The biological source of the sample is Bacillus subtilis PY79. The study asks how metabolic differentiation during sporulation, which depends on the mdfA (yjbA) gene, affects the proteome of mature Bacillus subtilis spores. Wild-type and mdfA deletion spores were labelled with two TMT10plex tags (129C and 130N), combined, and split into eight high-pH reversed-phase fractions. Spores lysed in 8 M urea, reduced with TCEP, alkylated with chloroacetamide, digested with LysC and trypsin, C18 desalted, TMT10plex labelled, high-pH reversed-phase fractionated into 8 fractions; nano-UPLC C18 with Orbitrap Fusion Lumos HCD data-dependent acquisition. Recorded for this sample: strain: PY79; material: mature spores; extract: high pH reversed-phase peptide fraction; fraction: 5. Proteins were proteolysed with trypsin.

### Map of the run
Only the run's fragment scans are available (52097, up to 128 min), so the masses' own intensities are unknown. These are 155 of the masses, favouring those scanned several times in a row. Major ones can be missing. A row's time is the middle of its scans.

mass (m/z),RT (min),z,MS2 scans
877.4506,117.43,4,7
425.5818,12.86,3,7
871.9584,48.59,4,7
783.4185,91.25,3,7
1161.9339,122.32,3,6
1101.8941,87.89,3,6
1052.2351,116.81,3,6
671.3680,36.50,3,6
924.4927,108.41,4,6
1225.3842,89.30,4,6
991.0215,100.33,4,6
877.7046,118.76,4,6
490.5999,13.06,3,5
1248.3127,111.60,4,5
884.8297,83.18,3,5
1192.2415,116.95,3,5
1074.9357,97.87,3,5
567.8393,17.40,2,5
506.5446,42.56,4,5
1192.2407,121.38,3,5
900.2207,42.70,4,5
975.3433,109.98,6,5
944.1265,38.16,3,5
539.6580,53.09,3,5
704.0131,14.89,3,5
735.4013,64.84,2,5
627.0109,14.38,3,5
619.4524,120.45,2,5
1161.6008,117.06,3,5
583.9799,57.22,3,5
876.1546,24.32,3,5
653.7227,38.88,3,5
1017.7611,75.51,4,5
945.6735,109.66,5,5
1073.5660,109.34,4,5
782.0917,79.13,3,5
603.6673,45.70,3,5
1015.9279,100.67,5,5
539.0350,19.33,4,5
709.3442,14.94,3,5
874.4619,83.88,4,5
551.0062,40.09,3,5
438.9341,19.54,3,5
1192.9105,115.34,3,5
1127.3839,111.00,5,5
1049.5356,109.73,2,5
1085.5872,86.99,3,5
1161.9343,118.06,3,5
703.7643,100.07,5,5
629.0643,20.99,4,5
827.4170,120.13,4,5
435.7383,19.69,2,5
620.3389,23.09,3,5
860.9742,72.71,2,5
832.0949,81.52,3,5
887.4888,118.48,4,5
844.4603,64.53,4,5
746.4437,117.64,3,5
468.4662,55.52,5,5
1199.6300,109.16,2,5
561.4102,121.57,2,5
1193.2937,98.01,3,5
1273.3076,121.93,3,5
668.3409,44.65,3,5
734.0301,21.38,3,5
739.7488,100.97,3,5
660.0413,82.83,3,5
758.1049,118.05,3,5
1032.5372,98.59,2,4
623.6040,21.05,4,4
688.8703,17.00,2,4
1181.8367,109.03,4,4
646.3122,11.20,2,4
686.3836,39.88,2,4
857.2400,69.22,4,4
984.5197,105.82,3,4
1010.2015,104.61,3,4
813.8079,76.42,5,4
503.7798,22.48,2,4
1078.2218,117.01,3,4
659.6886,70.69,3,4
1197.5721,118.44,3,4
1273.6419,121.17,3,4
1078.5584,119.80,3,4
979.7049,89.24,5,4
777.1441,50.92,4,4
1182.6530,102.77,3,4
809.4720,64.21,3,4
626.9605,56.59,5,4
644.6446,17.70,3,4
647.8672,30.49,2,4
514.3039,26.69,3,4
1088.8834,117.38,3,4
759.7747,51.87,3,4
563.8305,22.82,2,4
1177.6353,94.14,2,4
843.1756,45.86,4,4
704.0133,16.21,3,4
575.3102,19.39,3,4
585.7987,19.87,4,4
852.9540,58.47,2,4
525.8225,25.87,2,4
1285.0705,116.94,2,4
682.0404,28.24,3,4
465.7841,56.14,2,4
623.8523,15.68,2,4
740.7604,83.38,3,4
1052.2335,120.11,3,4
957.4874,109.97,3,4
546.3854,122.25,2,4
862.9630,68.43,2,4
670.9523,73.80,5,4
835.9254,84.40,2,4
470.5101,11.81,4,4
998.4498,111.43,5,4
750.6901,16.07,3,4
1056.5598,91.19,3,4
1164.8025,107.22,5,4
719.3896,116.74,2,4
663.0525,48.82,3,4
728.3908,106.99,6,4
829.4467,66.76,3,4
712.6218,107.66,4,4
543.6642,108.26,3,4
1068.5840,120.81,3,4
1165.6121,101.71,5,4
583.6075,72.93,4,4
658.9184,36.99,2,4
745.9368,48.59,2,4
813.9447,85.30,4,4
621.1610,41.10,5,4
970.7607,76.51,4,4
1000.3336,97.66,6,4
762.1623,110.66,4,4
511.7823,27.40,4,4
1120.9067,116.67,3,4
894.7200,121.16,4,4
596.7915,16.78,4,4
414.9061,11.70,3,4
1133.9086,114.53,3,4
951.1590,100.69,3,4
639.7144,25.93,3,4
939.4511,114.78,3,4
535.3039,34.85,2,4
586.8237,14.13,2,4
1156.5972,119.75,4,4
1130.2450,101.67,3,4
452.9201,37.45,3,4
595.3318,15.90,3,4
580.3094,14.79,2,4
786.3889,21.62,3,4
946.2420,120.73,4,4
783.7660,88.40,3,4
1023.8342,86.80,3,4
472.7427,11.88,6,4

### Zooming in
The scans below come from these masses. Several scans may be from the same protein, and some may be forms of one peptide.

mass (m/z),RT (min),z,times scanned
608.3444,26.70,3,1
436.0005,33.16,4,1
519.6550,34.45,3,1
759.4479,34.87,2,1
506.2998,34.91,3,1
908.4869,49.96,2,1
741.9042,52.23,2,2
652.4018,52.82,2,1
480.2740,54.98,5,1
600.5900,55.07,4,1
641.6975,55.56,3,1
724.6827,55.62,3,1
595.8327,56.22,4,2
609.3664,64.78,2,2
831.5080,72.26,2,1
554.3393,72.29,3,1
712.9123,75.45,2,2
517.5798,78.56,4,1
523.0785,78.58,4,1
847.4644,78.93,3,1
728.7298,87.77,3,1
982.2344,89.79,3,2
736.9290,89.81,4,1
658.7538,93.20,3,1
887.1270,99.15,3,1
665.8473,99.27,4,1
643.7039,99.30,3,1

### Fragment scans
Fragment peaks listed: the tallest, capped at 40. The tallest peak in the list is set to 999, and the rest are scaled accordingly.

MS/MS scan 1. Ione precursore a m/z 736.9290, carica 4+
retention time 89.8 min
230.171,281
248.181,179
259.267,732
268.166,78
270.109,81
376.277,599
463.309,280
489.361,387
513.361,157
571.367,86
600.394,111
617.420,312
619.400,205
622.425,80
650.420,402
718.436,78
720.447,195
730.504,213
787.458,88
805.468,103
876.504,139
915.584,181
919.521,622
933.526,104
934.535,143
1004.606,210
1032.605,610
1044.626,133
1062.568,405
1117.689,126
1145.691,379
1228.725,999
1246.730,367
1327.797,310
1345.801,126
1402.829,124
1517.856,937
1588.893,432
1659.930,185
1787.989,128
Match: [+229.1629]-VLAHPGDIITVGDAAQIEGQLQLK[+229.1629]
Probability correct: 0.99
From: Stage V sporulation protein AA (spoVAA, P40866)
Explained peaks: 230.171 whole tag | 270.109 internal PGD | 376.277 y1 | 489.361 y2 | 513.361 b3 | 600.394 y3-NH3 | 617.420 y3 | 622.425 a4 | 650.420 b4 | 730.504 y4 | 915.584 y6 | 919.521 b7 | 1004.606 a8 | 1032.605 b8 | 1044.626 y7 | 1117.689 a9 | 1145.691 b9 | 1228.725 b10-H2O | 1246.730 b10 | 1327.797 b11-H2O | 1345.801 b11 | 1402.829 b12 | 1517.856 b13 | 1588.893 b14 | 1659.930 b15 | 1787.989 b16
Probable second peptide in the scan: [+229.1629]-VEIFSAGEIVDVTGVSK[+229.1629], charge 3, m/z 736.76; its peaks: 463.309 y2 | 571.367 b3 | 619.400 y4 | 718.436 b4 | 720.447 y5 | 805.468 b5 | 876.504 b6 | 933.526 b7 | 1062.568 b8

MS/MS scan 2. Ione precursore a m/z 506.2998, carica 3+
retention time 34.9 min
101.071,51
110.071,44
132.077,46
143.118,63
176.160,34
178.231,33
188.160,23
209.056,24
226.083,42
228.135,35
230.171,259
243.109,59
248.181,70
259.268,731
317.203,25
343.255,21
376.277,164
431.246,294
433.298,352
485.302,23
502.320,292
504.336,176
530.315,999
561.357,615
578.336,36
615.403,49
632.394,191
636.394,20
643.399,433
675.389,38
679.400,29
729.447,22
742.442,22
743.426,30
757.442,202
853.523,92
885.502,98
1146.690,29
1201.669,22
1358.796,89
Match: [+229.1629]-SNVINQAGAGK[+229.1629]
Probability correct: 0.99
From: Pectate lyase (pel, P39116)
Explained peaks: 101.071 imm(Q) | 228.135 internal IN | 230.171 whole tag | 243.109 internal NQ | 317.203 b1 | 376.277 y1 | 431.246 b2 | 433.298 y2 | 502.320 a3 | 504.336 y3 | 530.315 b3 | 561.357 y4 | 615.403 a4 | 632.394 y5 | 643.399 b4 | 729.447 a5 | 743.426 y6-NH3 | 757.442 b5 | 885.502 b6

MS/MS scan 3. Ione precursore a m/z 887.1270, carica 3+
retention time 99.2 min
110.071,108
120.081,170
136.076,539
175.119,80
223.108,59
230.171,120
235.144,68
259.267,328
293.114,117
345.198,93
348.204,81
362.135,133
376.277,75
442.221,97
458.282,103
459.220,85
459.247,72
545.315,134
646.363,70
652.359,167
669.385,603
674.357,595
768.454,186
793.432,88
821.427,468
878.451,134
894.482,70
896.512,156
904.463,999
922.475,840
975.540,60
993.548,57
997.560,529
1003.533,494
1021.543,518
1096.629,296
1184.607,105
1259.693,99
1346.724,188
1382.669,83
Match: [+229.1629]-DISEFTVYESYVTQVPLHFR
Probability correct: 0.99
From: Putative phosphatase YxeH (yxeH, P54947)
Explained peaks: 110.071 imm(H) | 120.081 imm(F) | 136.076 imm(Y) | 175.119 y1 | 230.171 whole tag | 293.114 internal YE | 345.198 b1 | 348.204 internal PLH | 442.221 y3-NH3 | 458.282 b2 | 459.247 y3 | 545.315 b3 | 646.363 a4 | 652.359 y5-NH3 | 669.385 y5 | 674.357 b4 | 768.454 y6 | 793.432 a5 | 821.427 b5 | 894.482 a6 | 896.512 y7 | 904.463 b6-H2O | 922.475 b6 | 993.548 a7 | 997.560 y8 | 1003.533 b7-H2O | 1021.543 b7 | 1096.629 y9 | 1184.607 b8 | 1259.693 y10 | 1346.724 y11 | 1382.669 b10-H2O

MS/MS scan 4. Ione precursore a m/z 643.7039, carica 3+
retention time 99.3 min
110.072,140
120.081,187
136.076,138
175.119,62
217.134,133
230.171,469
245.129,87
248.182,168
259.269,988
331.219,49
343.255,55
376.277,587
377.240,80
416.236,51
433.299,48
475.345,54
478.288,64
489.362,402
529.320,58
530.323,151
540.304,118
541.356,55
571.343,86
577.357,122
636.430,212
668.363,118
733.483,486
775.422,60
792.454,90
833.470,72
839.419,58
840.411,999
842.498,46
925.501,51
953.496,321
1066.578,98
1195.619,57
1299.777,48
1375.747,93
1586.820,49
Match: [+229.1629]-FYQGDLLEPFIK[+229.1629] as its M+1 isotope
Probability correct: 0.99
From: Release factor glutamine methyltransferase (prmC, P45873)
Explained peaks: 120.081 imm(F) | 136.076 imm(Y) | 217.134 internal PF-CO | 230.171 whole tag | 245.129 internal PF | 376.277 y1 | 377.240 b1 | 489.362 y2 | 540.304 b2 | 636.430 y3 | 668.363 b3 | 733.483 y4 | 840.411 b5 | 925.501 a6 | 953.496 b6 | 1066.578 b7 | 1195.619 b8

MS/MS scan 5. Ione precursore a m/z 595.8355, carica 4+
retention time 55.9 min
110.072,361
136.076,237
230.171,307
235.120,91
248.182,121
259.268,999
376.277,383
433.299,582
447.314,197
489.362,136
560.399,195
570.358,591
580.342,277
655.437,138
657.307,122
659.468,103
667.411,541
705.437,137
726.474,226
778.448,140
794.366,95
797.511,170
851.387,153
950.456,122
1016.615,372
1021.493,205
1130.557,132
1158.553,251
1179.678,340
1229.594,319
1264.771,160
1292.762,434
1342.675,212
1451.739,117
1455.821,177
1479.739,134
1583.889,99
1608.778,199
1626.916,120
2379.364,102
Match: [+229.1629]-SN[-17.0265]NEHGVAHAIHELVLAK[+229.1629]
Probability correct: 0.35
Close rivals: [+229.1629]-SNN[-17.0265]EHGVAHAIHELVLAK[+229.1629], 0.35
These differ only in where the modification sits.
From: Putative phosphatase YxeH (yxeH, P54947), if the peptide is right
Explained peaks (best match): 110.072 imm(H) | 230.171 whole tag | 376.277 y1 | 447.314 y2 | 560.399 y3 | 657.307 b4 | 659.468 y4 | 794.366 b5 | 851.387 b6 | 950.456 b7 | 1021.493 b8 | 1130.557 a9 | 1158.553 b9 | 1229.594 b10 | 1342.675 b11 | 1451.739 a12 | 1479.739 b12 | 1608.778 b13

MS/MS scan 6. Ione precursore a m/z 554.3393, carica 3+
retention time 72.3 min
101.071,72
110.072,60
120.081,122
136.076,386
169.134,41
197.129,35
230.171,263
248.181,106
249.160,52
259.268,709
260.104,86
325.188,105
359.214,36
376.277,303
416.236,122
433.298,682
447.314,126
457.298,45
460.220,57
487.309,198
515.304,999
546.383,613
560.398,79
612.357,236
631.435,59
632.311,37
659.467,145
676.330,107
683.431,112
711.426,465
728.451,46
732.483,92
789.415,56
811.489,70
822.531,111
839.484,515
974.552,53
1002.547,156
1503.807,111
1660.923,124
Match: [+229.1629]-EGVPVQYIIGK[+229.1629]
Probability correct: 0.99
From: Release factor glutamine methyltransferase (prmC, P45873)
Explained peaks: 101.071 imm(Q) | 136.076 imm(Y) | 169.134 internal VP-CO | 197.129 internal VP | 230.171 whole tag | 325.188 internal PVQ | 359.214 b1 | 376.277 y1 | 416.236 b2 | 433.298 y2 | 487.309 a3 | 515.304 b3 | 546.383 y3 | 612.357 b4 | 659.467 y4 | 683.431 a5 | 711.426 b5 | 811.489 a6 | 822.531 y5 | 839.484 b6 | 974.552 a7 | 1002.547 b7

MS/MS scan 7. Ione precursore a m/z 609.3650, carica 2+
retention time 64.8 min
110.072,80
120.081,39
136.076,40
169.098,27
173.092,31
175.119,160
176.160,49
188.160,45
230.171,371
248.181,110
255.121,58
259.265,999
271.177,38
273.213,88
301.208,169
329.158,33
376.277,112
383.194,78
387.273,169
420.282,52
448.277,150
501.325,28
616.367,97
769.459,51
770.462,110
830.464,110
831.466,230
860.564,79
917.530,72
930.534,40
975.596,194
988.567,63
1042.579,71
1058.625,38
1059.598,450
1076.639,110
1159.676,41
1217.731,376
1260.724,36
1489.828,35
Match: [+229.1629]-AFPAVDVIR as its M+1 isotope
Probability correct: 0.99
From: Stress response protein YhaX (yhaX, O07539)
Explained peaks: 120.081 imm(F) | 175.119 y1 | 230.171 whole tag | 271.177 y2-NH3 | 273.213 a1 | 301.208 b1 | 383.194 internal PAVD | 387.273 y3 | 420.282 a2 | 448.277 b2 | 616.367 b4 | 769.459 y7 | 770.462 y7 isotope | 830.464 b6 | 831.466 b6 isotope

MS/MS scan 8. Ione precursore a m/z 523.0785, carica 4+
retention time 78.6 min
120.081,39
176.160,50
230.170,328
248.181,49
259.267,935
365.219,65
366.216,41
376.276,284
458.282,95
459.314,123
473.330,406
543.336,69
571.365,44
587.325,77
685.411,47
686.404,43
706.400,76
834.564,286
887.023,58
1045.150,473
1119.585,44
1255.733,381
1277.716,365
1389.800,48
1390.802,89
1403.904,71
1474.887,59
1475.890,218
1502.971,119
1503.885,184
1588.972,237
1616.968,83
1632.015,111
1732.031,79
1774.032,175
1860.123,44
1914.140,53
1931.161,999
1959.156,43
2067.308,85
Match: [+229.1629]-IDEVPK[+229.1629]DILIPK[+229.1629] and a sodium ion in place of a proton (+21.982 Da), position not fixed by the fragments
Probability correct: 0.90
From: Putative phosphatase YxeH (yxeH, P54947)
Explained peaks: 230.170 whole tag | 376.276 y1 | 458.282 b2 | 473.330 y2 | 587.325 b3 | 1045.150 precursor++ | 1277.716 b7 | 1390.802 b8 | 1403.904 y8 | 1475.890 a9 | 1502.971 y9 | 1503.885 b9 | 1588.972 a10 | 1616.968 b10 | 1632.015 y10

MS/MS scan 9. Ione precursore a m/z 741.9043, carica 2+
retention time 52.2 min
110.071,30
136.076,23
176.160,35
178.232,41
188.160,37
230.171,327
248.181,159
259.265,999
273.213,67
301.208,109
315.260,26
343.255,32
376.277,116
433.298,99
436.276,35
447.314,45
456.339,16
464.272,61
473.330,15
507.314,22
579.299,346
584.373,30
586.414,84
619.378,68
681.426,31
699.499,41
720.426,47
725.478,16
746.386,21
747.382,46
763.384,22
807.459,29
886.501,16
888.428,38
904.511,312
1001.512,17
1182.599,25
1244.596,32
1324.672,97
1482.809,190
Match: [+229.1629]-AYDPSTWGK[+229.1629]
Probability correct: 0.99
From: Pectate lyase (pel, P39116)
Explained peaks: 136.076 imm(Y) | 230.171 whole tag | 273.213 a1 | 301.208 b1 | 376.277 y1 | 433.298 y2 | 436.276 a2 | 464.272 b2 | 579.299 b3 | 619.378 y3 | 720.426 y4 | 763.384 b5 | 807.459 y5 | 886.501 y6-H2O | 904.511 y6 | 1182.599 y8 | 1482.809 precursor

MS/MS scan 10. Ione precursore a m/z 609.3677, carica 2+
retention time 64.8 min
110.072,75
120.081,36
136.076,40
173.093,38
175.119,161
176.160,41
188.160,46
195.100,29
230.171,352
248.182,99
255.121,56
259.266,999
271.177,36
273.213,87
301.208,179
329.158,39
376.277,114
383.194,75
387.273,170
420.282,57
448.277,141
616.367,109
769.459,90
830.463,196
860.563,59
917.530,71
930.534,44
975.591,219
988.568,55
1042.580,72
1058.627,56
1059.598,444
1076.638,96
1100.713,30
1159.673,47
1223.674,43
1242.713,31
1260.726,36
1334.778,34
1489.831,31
Match: [+229.1629]-AFPAVDVIR as its M+1 isotope
Probability correct: 0.98
From: Stress response protein YhaX (yhaX, O07539)
Explained peaks: 120.081 imm(F) | 175.119 y1 | 230.171 whole tag | 271.177 y2-NH3 | 273.213 a1 | 301.208 b1 | 383.194 internal PAVD | 387.273 y3 | 420.282 a2 | 448.277 b2 | 616.367 b4 | 769.459 y7 | 830.463 b6

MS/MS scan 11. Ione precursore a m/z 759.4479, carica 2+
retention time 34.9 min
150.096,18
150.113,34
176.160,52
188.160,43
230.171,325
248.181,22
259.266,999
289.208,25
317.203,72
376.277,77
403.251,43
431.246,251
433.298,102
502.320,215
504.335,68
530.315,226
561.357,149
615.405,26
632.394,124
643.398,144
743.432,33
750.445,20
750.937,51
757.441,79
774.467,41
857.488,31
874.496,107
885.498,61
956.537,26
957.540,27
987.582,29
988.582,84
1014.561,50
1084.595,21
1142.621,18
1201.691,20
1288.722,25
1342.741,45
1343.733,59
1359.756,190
Match: [+229.1629]-SNVINQAGAGK[+229.1629] as its M+1 isotope
Probability correct: 0.99
From: Pectate lyase (pel, P39116)
Explained peaks: 230.171 whole tag | 289.208 a1 | 317.203 b1 | 376.277 y1 | 403.251 a2 | 431.246 b2 | 433.298 y2 | 502.320 a3 | 504.335 y3 | 530.315 b3 | 561.357 y4 | 615.405 a4 | 632.394 y5 | 643.398 b4 | 743.432 y6-NH3 | 757.441 b5 | 874.496 y7 | 885.498 b6 | 956.537 b7 | 957.540 b7 isotope | 987.582 y8 | 988.582 y8 isotope | 1084.595 b9

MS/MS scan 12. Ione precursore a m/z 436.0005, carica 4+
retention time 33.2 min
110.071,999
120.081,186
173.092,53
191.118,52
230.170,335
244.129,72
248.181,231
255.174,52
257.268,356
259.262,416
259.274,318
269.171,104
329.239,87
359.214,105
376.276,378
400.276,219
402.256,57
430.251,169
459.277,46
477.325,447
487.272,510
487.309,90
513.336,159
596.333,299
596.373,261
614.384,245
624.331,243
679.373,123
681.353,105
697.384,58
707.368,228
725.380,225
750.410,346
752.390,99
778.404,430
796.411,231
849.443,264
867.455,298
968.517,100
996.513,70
Match: [+229.1629]-EAGHTAAFIHTK[+229.1629]
Probability correct: 0.99
From: Putative dipeptidase YkvY (ykvY, O31689)
Explained peaks: 110.071 imm(H) | 120.081 imm(F) | 173.092 internal TA | 230.170 whole tag | 244.129 internal TAA | 359.214 b1 | 376.276 y1 | 402.256 a2 | 430.251 b2 | 459.277 a3 | 477.325 y2 | 487.272 b3 | 596.333 a4 | 596.373 y3-H2O | 614.384 y3 | 624.331 b4 | 697.384 a5 | 707.368 b5-H2O | 725.380 b5 | 778.404 b6-H2O | 796.411 b6 | 849.443 b7-H2O | 867.455 b7 | 996.513 b8-H2O

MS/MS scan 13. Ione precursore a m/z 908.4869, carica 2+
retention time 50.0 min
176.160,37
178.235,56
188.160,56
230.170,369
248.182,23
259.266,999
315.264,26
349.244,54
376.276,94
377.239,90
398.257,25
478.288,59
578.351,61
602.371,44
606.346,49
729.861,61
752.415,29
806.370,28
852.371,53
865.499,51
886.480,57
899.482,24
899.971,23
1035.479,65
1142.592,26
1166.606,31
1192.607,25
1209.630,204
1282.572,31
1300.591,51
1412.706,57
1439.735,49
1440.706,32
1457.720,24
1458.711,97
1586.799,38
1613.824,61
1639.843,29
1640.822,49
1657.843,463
Match: unassigned

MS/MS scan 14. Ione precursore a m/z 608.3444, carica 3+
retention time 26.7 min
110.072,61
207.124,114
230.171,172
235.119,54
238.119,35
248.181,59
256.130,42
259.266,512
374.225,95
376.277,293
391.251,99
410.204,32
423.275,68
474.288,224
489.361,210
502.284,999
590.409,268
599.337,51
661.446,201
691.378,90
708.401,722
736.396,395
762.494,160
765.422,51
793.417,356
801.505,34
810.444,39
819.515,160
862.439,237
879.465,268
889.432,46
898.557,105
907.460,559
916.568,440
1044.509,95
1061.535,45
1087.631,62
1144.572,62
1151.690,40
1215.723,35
Match: [+229.1629]-SGQPHGNPGTATLK[+229.1629]
Probability correct: 0.99
From: Putative dipeptidase YkvY (ykvY, O31689)
Explained peaks: 110.072 imm(H) | 207.124 internal PH-CO | 230.171 whole tag | 235.119 internal PH | 238.119 internal PGT-H2O | 256.130 internal PGT | 374.225 b2 | 376.277 y1 | 474.288 a3 | 489.361 y2 | 502.284 b3 | 590.409 y3 | 599.337 b4 | 661.446 y4 | 708.401 a5 | 736.396 b5 | 762.494 y5 | 765.422 a6 | 793.417 b6 | 801.505 y6-H2O | 819.515 y6 | 879.465 a7 | 898.557 y7-H2O | 907.460 b7 | 916.568 y7 | 1044.509 b9-NH3 | 1061.535 b9 | 1087.631 y9 | 1144.572 b10-H2O

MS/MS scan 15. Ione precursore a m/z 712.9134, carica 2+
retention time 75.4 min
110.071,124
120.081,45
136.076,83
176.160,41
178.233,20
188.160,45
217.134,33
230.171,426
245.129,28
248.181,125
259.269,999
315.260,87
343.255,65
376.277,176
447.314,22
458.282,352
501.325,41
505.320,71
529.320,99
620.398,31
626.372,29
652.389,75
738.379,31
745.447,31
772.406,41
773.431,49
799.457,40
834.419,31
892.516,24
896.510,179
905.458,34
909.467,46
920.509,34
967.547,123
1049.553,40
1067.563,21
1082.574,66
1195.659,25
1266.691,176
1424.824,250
Match: [+229.1629]-IDAPFFEK[+229.1629]
Probability correct: 0.99
From: Stress response protein YhaX (yhaX, O07539)
Explained peaks: 120.081 imm(F) | 230.171 whole tag | 315.260 a1 | 343.255 b1 | 376.277 y1 | 458.282 b2 | 501.325 a3 | 505.320 y2 | 529.320 b3 | 626.372 b4 | 652.389 y3 | 799.457 y4 | 892.516 a6 | 896.510 y5 | 920.509 b6 | 967.547 y6 | 1049.553 b7 | 1082.574 y7 | 1424.824 precursor

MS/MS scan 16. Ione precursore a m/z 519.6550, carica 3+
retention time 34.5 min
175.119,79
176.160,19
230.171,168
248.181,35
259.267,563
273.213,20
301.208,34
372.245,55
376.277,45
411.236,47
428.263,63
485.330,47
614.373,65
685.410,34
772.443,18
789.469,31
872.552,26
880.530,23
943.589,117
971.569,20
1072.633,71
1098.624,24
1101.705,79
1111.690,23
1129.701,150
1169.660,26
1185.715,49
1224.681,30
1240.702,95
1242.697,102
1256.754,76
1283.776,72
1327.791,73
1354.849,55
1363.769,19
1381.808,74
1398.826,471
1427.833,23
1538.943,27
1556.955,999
Match: [+229.1629]-AAIEASK[+229.1629]PGVR
Probability correct: 0.99
From: Putative dipeptidase YkvY (ykvY, O31689)
Explained peaks: 175.119 y1 | 230.171 whole tag | 273.213 a1 | 301.208 b1 | 372.245 b2 | 411.236 y4-NH3 | 428.263 y4 | 485.330 b3 | 614.373 b4 | 685.410 b5 | 772.443 b6 | 872.552 y6 | 943.589 y7 | 1072.633 y8 | 1101.705 a7 | 1111.690 b7-H2O | 1129.701 b7 | 1185.715 y9 | 1256.754 y10 | 1283.776 b9 | 1556.955 precursor

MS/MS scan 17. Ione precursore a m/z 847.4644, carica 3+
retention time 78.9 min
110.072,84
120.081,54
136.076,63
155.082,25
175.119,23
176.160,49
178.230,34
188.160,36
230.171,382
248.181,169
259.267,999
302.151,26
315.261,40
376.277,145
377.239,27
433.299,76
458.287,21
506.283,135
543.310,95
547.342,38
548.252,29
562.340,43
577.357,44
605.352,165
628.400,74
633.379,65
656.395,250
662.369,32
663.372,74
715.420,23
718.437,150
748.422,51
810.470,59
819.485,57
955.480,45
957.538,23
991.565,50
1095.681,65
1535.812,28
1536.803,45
Match: [+229.1629]-AGGAGIPGFYTATGVGTSIAEGK[+229.1629]
Probability correct: 0.90
From: Probable succinyl-CoA:3-ketoacid coenzyme A transferase subunit A (scoA, P42315)
Explained peaks: 120.081 imm(F) | 136.076 imm(Y) | 230.171 whole tag | 302.151 internal PGF | 376.277 y1 | 433.299 y2 | 543.310 b5 | 562.340 y3 | 628.400 a6 | 633.379 y4 | 656.395 b6 | 810.470 b8 | 957.538 b9 | 991.565 y8

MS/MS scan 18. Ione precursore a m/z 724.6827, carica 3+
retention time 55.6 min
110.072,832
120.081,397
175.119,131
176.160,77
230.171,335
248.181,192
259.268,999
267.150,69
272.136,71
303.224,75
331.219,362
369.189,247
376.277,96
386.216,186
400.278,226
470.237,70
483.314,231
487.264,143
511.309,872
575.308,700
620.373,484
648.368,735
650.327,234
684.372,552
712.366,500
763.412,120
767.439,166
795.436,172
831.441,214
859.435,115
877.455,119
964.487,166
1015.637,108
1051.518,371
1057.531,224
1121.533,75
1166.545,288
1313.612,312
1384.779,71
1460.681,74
Match: [+229.1629]-TPM[+15.9949]HFFDSSNLYTPNR
Probability correct: 0.99
From: Putative phosphatase YxeH (yxeH, P54947)
Explained peaks: 110.072 imm(H) | 120.081 imm(F) | 175.119 y1 | 230.171 whole tag | 272.136 y2-NH3 | 303.224 a1 | 331.219 b1 | 369.189 y3-NH3 | 386.216 y3 | 400.278 a2 | 470.237 y4-NH3 | 487.264 y4 | 511.309 b3-CH4SO | 575.308 b3 | 648.368 b4-CH4SO | 650.327 y5 | 684.372 a4 | 712.366 b4 | 763.412 y6 | 795.436 b5-CH4SO | 831.441 a5 | 859.435 b5 | 877.455 y7 | 964.487 y8 | 1051.518 y9 | 1057.531 b7-CH4SO | 1121.533 b7 | 1166.545 y10 | 1313.612 y11 | 1460.681 y12

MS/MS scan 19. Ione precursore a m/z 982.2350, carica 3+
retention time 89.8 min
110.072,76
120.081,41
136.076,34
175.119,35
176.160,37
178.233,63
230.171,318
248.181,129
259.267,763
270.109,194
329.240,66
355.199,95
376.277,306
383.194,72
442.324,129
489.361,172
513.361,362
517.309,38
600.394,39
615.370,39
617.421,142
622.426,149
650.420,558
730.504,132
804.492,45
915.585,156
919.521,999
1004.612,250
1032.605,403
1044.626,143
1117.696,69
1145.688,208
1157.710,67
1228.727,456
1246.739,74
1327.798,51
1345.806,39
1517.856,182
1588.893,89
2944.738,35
The same neutral mass as scan 1, at another charge and at about the same time. The peaks in common include scan 1's b13, b14, y1, y2, y3, y4, y6 and y7.
Match: [+229.1629]-VLAHPGDIITVGDAAQIEGQLQLK[+229.1629]
Probability correct: 0.99
From: Stage V sporulation protein AA (spoVAA, P40866)
Explained peaks: 110.072 imm(H) | 230.171 whole tag | 270.109 internal PGD | 329.240 b1 | 376.277 y1 | 383.194 internal PGDI | 442.324 b2 | 489.361 y2 | 513.361 b3 | 600.394 y3-NH3 | 617.421 y3 | 622.426 a4 | 650.420 b4 | 730.504 y4 | 804.492 b6 | 915.585 y6 | 919.521 b7 | 1004.612 a8 | 1032.605 b8 | 1044.626 y7 | 1117.696 a9 | 1145.688 b9 | 1157.710 y8 | 1228.727 b10-H2O | 1246.739 b10 | 1327.798 b11-H2O | 1345.806 b11 | 1517.856 b13 | 1588.893 b14

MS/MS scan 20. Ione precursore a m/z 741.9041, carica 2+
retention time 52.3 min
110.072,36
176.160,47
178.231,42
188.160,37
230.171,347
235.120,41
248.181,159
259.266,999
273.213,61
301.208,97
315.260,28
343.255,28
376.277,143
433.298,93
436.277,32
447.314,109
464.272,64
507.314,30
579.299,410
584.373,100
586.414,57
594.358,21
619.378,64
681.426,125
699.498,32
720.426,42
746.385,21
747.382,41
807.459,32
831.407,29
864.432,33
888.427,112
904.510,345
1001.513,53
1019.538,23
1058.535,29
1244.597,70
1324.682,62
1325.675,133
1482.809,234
The same precursor as scan 9 and at about the same time. The peaks in common include that scan's b2, b3, y1, y2, y3, y4, y5 and y6.
Match: [+229.1629]-AYDPSTWGK[+229.1629]
Probability correct: 0.99
From: Pectate lyase (pel, P39116)
Explained peaks: 230.171 whole tag | 273.213 a1 | 301.208 b1 | 376.277 y1 | 433.298 y2 | 436.277 a2 | 464.272 b2 | 579.299 b3 | 619.378 y3 | 720.426 y4 | 807.459 y5 | 864.432 b6 | 904.510 y6 | 1019.538 y7 | 1482.809 precursor

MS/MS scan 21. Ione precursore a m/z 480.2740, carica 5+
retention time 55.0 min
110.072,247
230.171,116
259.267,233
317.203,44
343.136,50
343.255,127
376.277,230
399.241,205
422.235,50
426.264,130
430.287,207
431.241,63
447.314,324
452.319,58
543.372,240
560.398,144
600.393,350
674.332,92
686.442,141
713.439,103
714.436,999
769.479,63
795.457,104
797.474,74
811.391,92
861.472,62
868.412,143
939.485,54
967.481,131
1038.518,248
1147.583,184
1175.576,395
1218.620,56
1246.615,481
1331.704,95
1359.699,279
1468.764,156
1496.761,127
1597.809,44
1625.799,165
Match: [+229.1629]-SNNEHGVAHAIHELVLAK[+229.1629]
Probability correct: 0.99
From: Putative phosphatase YxeH (yxeH, P54947)
Explained peaks: 110.072 imm(H) | 230.171 whole tag | 317.203 b1 | 376.277 y1 | 430.287 y2-NH3 | 447.314 y2 | 543.372 y3-NH3 | 560.398 y3 | 674.332 b4 | 811.391 b5 | 868.412 b6 | 939.485 a7 | 967.481 b7 | 1038.518 b8 | 1147.583 a9 | 1175.576 b9 | 1218.620 a10 | 1246.615 b10 | 1331.704 a11 | 1359.699 b11 | 1468.764 a12 | 1496.761 b12 | 1597.809 a13 | 1625.799 b13

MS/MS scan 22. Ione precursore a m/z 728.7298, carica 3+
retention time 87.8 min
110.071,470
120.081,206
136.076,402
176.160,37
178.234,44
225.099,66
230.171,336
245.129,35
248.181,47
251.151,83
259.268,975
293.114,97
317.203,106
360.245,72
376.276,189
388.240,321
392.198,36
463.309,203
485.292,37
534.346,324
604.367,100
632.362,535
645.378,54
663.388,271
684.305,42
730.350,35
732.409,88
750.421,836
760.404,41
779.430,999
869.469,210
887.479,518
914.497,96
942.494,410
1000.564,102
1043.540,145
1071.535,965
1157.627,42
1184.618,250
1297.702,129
Match: [+229.1629]-SAPFFYEILHSEASK[+229.1629]
Probability correct: 0.99
From: Putative phosphatase YxeH (yxeH, P54947)
Explained peaks: 110.071 imm(H) | 120.081 imm(F) | 136.076 imm(Y) | 225.099 internal HS | 230.171 whole tag | 245.129 internal PF | 251.151 internal LH | 293.114 internal YE | 317.203 b1 | 360.245 a2 | 376.276 y1 | 388.240 b2 | 392.198 internal PFF | 463.309 y2 | 485.292 b3 | 534.346 y3 | 604.367 a4 | 632.362 b4 | 645.378 y4-H2O | 663.388 y4 | 684.305 internal PFFYE | 732.409 y5-H2O | 750.421 y5 | 779.430 b5 | 869.469 y6-H2O | 887.479 y6 | 914.497 a6 | 942.494 b6 | 1000.564 y7 | 1043.540 a7 | 1071.535 b7 | 1184.618 b8 | 1297.702 b9

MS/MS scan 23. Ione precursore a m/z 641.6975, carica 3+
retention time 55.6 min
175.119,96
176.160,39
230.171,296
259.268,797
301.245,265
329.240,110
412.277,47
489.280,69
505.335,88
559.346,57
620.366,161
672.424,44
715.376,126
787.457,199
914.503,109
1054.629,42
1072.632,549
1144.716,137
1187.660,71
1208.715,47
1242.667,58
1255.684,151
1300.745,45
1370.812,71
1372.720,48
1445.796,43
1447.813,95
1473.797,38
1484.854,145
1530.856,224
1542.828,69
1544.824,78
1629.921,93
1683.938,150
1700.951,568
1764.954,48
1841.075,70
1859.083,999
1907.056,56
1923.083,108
Match: [+229.1629]-VM[+15.9949]FIDK[+229.1629]PENLSR
Probability correct: 0.99
From: Putative phosphatase YxeH (yxeH, P54947)
Explained peaks: 175.119 y1 | 230.171 whole tag | 301.245 a1 | 329.240 b1 | 412.277 b2-CH4SO | 489.280 y4 | 559.346 b3-CH4SO | 620.366 precursor-CH4SO+++ | 715.376 y6 | 787.457 b5-CH4SO | 1054.629 y7-H2O | 1072.632 y7 | 1144.716 b6-CH4SO | 1187.660 y8 | 1208.715 b6 | 1300.745 y9 | 1370.812 b8-CH4SO | 1447.813 y10 | 1484.854 b9-CH4SO | 1530.856 b9-H2O | 1923.083 precursor

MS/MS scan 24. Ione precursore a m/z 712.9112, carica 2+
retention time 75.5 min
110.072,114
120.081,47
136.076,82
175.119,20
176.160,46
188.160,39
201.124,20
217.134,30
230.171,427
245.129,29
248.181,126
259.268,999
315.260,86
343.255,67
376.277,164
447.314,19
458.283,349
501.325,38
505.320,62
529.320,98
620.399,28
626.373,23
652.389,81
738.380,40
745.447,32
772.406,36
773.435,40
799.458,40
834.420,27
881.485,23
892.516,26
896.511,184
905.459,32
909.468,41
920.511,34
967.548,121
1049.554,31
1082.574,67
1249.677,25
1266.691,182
Same precursor as scan 15 and at about the same time. The peaks in common include scan 15's b7, y1, y2, y3, y4, y5, y6 and y7.
Match: [+229.1629]-IDAPFFEK[+229.1629]
Probability correct: 0.99
From: Stress response protein YhaX (yhaX, O07539)
Explained peaks: 120.081 imm(F) | 230.171 whole tag | 315.260 a1 | 343.255 b1 | 376.277 y1 | 458.283 b2 | 501.325 a3 | 505.320 y2 | 529.320 b3 | 626.373 b4 | 652.389 y3 | 745.447 a5 | 773.435 b5 | 799.458 y4 | 892.516 a6 | 896.511 y5 | 920.511 b6 | 967.548 y6 | 1049.554 b7 | 1082.574 y7

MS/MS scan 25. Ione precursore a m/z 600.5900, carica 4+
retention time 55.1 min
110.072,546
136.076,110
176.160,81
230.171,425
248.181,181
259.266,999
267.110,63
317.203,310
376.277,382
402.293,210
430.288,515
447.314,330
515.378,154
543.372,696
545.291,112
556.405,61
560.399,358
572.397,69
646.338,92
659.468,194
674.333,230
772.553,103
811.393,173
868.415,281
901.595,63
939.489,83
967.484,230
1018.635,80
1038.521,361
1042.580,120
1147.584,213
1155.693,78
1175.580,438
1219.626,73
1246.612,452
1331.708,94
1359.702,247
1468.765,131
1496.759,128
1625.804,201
Match: [+229.1629]-SNNEHGVAHAIHELVLAK[+229.1629] as its M+2 isotope
Probability correct: 0.99
From: Putative phosphatase YxeH (yxeH, P54947)
Explained peaks: 110.072 imm(H) | 230.171 whole tag | 267.110 internal EH | 317.203 b1 | 376.277 y1 | 430.288 y2-NH3 | 447.314 y2 | 543.372 y3-NH3 | 545.291 b3 | 560.399 y3 | 646.338 a4 | 659.468 y4 | 674.333 b4 | 772.553 y5 | 811.393 b5 | 868.415 b6 | 901.595 y6 | 939.489 a7 | 967.484 b7 | 1038.521 b8 | 1147.584 a9 | 1175.580 b9 | 1246.612 b10 | 1331.708 a11 | 1359.702 b11 | 1468.765 a12 | 1496.759 b12 | 1625.804 b13

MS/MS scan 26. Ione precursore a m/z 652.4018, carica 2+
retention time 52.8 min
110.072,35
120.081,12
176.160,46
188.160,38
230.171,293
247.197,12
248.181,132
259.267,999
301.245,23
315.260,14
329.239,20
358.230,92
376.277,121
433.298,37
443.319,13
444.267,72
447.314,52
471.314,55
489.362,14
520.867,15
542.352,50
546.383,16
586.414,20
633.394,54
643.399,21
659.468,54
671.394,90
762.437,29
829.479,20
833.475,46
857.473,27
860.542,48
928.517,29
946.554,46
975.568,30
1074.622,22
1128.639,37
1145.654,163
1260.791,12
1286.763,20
Match: [+229.1629]-VN[+0.9840]SNLLGK[+229.1629]
Probability correct: 0.99
From: Stress response protein YhaX (yhaX, O07539)
Explained peaks: 230.171 whole tag | 301.245 a1 | 329.239 b1 | 376.277 y1 | 433.298 y2 | 444.267 b2 | 546.383 y3 | 643.399 precursor-H2O++ | 659.468 y4 | 860.542 y6 | 975.568 y7

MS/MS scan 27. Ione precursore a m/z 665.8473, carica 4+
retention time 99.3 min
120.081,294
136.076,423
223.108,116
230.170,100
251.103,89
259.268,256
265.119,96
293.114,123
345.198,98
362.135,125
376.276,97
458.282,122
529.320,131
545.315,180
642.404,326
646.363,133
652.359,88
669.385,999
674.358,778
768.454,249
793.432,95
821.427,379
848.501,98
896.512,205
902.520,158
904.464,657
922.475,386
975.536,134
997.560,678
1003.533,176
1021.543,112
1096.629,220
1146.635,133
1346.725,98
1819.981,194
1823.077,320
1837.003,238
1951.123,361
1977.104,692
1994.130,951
Match: [+229.1629]-DISEFTVYESYVTQVPLHFR as its M+1 isotope
Probability correct: 0.99
From: Putative phosphatase YxeH (yxeH, P54947)
Explained peaks: 120.081 imm(F) | 136.076 imm(Y) | 223.108 internal SY-CO | 230.170 whole tag | 251.103 internal SY | 265.119 internal YE-CO | 293.114 internal YE | 345.198 b1 | 458.282 b2 | 545.315 b3 | 646.363 a4 | 652.359 y5-NH3 | 669.385 y5 | 674.358 b4 | 768.454 y6 | 793.432 a5 | 821.427 b5 | 896.512 y7 | 904.464 b6-H2O | 922.475 b6 | 997.560 y8 | 1003.533 b7-H2O | 1021.543 b7 | 1096.629 y9 | 1346.725 y11

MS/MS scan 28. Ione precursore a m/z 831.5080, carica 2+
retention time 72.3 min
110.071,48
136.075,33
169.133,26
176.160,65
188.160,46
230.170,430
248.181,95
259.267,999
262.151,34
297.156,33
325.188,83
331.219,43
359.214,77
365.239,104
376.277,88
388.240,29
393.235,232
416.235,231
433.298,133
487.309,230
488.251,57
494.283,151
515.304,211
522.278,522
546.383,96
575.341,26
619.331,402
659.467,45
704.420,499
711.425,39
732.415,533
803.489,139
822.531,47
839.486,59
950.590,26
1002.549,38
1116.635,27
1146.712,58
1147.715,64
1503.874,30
Match: [+229.1629]-EGVPVQYIIGK[+229.1629] as its M+1 isotope
Probability correct: 0.99
From: Release factor glutamine methyltransferase (prmC, P45873)
Explained peaks: 136.075 imm(Y) | 230.170 whole tag | 325.188 internal PVQ | 331.219 a1 | 359.214 b1 | 376.277 y1 | 388.240 a2 | 416.235 b2 | 433.298 y2 | 487.309 a3 | 488.251 internal PVQY | 515.304 b3 | 546.383 y3 | 659.467 y4 | 711.425 b5 | 822.531 y5 | 839.486 b6 | 950.590 y6 | 1002.549 b7 | 1146.712 y8 | 1147.715 y8 isotope

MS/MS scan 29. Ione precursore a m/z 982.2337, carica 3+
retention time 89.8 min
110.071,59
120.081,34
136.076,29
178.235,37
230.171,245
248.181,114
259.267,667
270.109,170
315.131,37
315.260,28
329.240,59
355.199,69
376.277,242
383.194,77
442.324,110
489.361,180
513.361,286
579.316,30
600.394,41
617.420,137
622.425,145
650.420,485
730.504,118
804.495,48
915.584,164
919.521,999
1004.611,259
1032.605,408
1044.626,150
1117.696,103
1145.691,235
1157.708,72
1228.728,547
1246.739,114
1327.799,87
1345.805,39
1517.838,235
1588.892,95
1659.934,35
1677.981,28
Same precursor as scan 19 and at about the same time. The peaks in common include scan 19's b14, y1, y2, y3, y4, y6, y7 and y8.
Match: [+229.1629]-VLAHPGDIITVGDAAQIEGQLQLK[+229.1629]
Probability correct: 0.99
From: Stage V sporulation protein AA (spoVAA, P40866)
Explained peaks: 110.071 imm(H) | 230.171 whole tag | 270.109 internal PGD | 315.131 internal EGQ | 329.240 b1 | 376.277 y1 | 383.194 internal PGDI | 442.324 b2 | 489.361 y2 | 513.361 b3 | 600.394 y3-NH3 | 617.420 y3 | 622.425 a4 | 650.420 b4 | 730.504 y4 | 804.495 b6 | 915.584 y6 | 919.521 b7 | 1004.611 a8 | 1032.605 b8 | 1044.626 y7 | 1117.696 a9 | 1145.691 b9 | 1157.708 y8 | 1228.728 b10-H2O | 1246.739 b10 | 1327.799 b11-H2O | 1345.805 b11 | 1588.892 b14 | 1659.934 b15

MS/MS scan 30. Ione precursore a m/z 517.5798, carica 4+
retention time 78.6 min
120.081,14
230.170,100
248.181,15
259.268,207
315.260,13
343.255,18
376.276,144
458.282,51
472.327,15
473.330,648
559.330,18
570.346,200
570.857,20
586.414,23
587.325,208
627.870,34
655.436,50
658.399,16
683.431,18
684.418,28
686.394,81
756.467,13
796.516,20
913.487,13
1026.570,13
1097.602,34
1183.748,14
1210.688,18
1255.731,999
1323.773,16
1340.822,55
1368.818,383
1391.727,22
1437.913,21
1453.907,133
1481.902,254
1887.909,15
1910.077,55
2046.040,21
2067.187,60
Against scan 8, the neutral mass is about 21.99 Da lighter. Recurring here: scan 8's b2, b3, y1 and y2. Shifted by that mass: scan 8's b7 to 1255.731, b8 to 1368.818, b9 to 1481.902.
Match: [+229.1629]-IDEVPK[+229.1629]DILIPK[+229.1629]
Probability correct: 0.99
From: Putative phosphatase YxeH (yxeH, P54947)
Explained peaks: 230.170 whole tag | 315.260 a1 | 343.255 b1 | 376.276 y1 | 458.282 b2 | 473.330 y2 | 559.330 a3 | 570.346 internal PK[+229.1629]D | 570.857 b6++ | 586.414 y3 | 587.325 b3 | 658.399 a4 | 683.431 internal EVPK[+229.1629] | 686.394 b4 | 796.516 y10-H2O++ | 1255.731 b7 | 1340.822 a8 | 1368.818 b8 | 1453.907 a9 | 1481.902 b9

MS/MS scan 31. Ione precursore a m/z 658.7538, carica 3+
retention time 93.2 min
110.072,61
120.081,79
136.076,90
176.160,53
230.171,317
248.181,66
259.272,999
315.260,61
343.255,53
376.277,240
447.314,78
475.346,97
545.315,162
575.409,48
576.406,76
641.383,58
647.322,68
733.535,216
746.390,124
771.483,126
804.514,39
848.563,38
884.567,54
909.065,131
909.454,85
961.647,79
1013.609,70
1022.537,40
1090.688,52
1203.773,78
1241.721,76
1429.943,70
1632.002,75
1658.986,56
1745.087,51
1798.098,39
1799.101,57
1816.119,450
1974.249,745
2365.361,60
Match: [+229.1629]-LSDLLLEIDK[+229.1629]K[+229.1629]
Probability correct: 0.99
From: Regulatory protein RapF (rapF, P71002)
Explained peaks: 230.171 whole tag | 315.260 a1 | 343.255 b1 | 376.277 y1 | 545.315 b3 | 733.535 y2 | 771.483 b5 | 848.563 y3 | 884.567 b6 | 961.647 y4 | 1013.609 b7 | 1090.688 y5 | 1203.773 y6 | 1241.721 b9 | 1429.943 y8 | 1632.002 y10 | 1974.249 precursor

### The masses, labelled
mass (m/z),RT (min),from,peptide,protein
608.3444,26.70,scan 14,[+229.1629]-SGQPHGNPGTATLK[+229.1629],ykvY
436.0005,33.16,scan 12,[+229.1629]-EAGHTAAFIHTK[+229.1629],ykvY
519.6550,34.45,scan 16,[+229.1629]-AAIEASK[+229.1629]PGVR,ykvY
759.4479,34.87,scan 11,[+229.1629]-SNVINQAGAGK[+229.1629] as its M+1 isotope,pel
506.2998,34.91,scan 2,[+229.1629]-SNVINQAGAGK[+229.1629],pel
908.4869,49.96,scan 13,unlabelled,-
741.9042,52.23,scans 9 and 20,[+229.1629]-AYDPSTWGK[+229.1629],pel
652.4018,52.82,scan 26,[+229.1629]-VN[+0.9840]SNLLGK[+229.1629],yhaX
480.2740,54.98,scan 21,[+229.1629]-SNNEHGVAHAIHELVLAK[+229.1629],yxeH
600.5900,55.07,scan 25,[+229.1629]-SNNEHGVAHAIHELVLAK[+229.1629] as its M+2 isotope,yxeH
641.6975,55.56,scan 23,[+229.1629]-VM[+15.9949]FIDK[+229.1629]PENLSR,yxeH
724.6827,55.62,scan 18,[+229.1629]-TPM[+15.9949]HFFDSSNLYTPNR,yxeH
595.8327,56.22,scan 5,[+229.1629]-SN[-17.0265]NEHGVAHAIHELVLAK[+229.1629] (only a guess),"yxeH, if the peptide is right"
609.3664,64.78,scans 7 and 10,[+229.1629]-AFPAVDVIR as its M+1 isotope,yhaX
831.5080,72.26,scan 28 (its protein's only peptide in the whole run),[+229.1629]-EGVPVQYIIGK[+229.1629] as its M+1 isotope,prmC (rests on one peptide)
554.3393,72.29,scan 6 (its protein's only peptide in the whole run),[+229.1629]-EGVPVQYIIGK[+229.1629],prmC (rests on one peptide)
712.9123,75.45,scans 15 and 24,[+229.1629]-IDAPFFEK[+229.1629],yhaX
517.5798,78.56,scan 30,[+229.1629]-IDEVPK[+229.1629]DILIPK[+229.1629],yxeH
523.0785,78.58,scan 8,[+229.1629]-IDEVPK[+229.1629]DILIPK[+229.1629] with a sodium ion in place of a proton (+21.982 Da) (unlocalised),yxeH
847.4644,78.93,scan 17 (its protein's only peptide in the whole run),[+229.1629]-AGGAGIPGFYTATGVGTSIAEGK[+229.1629],scoA (rests on one peptide)
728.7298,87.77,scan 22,[+229.1629]-SAPFFYEILHSEASK[+229.1629],yxeH
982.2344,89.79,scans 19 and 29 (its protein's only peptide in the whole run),[+229.1629]-VLAHPGDIITVGDAAQIEGQLQLK[+229.1629],spoVAA (rests on one peptide)
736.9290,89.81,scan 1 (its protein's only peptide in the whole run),[+229.1629]-VLAHPGDIITVGDAAQIEGQLQLK[+229.1629],spoVAA (rests on one peptide)
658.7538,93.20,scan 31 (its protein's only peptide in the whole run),[+229.1629]-LSDLLLEIDK[+229.1629]K[+229.1629],rapF (rests on one peptide)
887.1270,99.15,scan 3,[+229.1629]-DISEFTVYESYVTQVPLHFR,yxeH
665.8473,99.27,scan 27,[+229.1629]-DISEFTVYESYVTQVPLHFR as its M+1 isotope,yxeH
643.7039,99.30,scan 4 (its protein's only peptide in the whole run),[+229.1629]-FYQGDLLEPFIK[+229.1629] as its M+1 isotope,prmC (rests on one peptide)

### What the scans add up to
- Scans 2, 9, 11 and 20: 2 peptides of Pectate lyase (pel, P39116). These scans cover residues 112-120 and 408-418 of its 420 residues.
- Scans 3, 8, 18, 21, 22, 23, 25, 27 and 30: 6 peptides of Putative phosphatase YxeH (yxeH, P54947). These scans cover residues 104-139, 141-164, 182-196 and 253-270 of its 270 residues. Scan 5 may belong here too.
- Scans 4, 6 and 28: 2 peptides of Release factor glutamine methyltransferase (prmC, P45873). These scans cover residues 65-75 and 168-179 of its 288 residues.
- Scans 7, 10, 15, 24 and 26: 3 peptides of Stress response protein YhaX (yhaX, O07539). These scans cover residues 75-82, 118-125 and 177-185 of its 288 residues.
- Scans 12, 14 and 16: 3 peptides of Putative dipeptidase YkvY (ykvY, O31689). These scans cover residues 13-24, 201-214 and 260-270 of its 363 residues.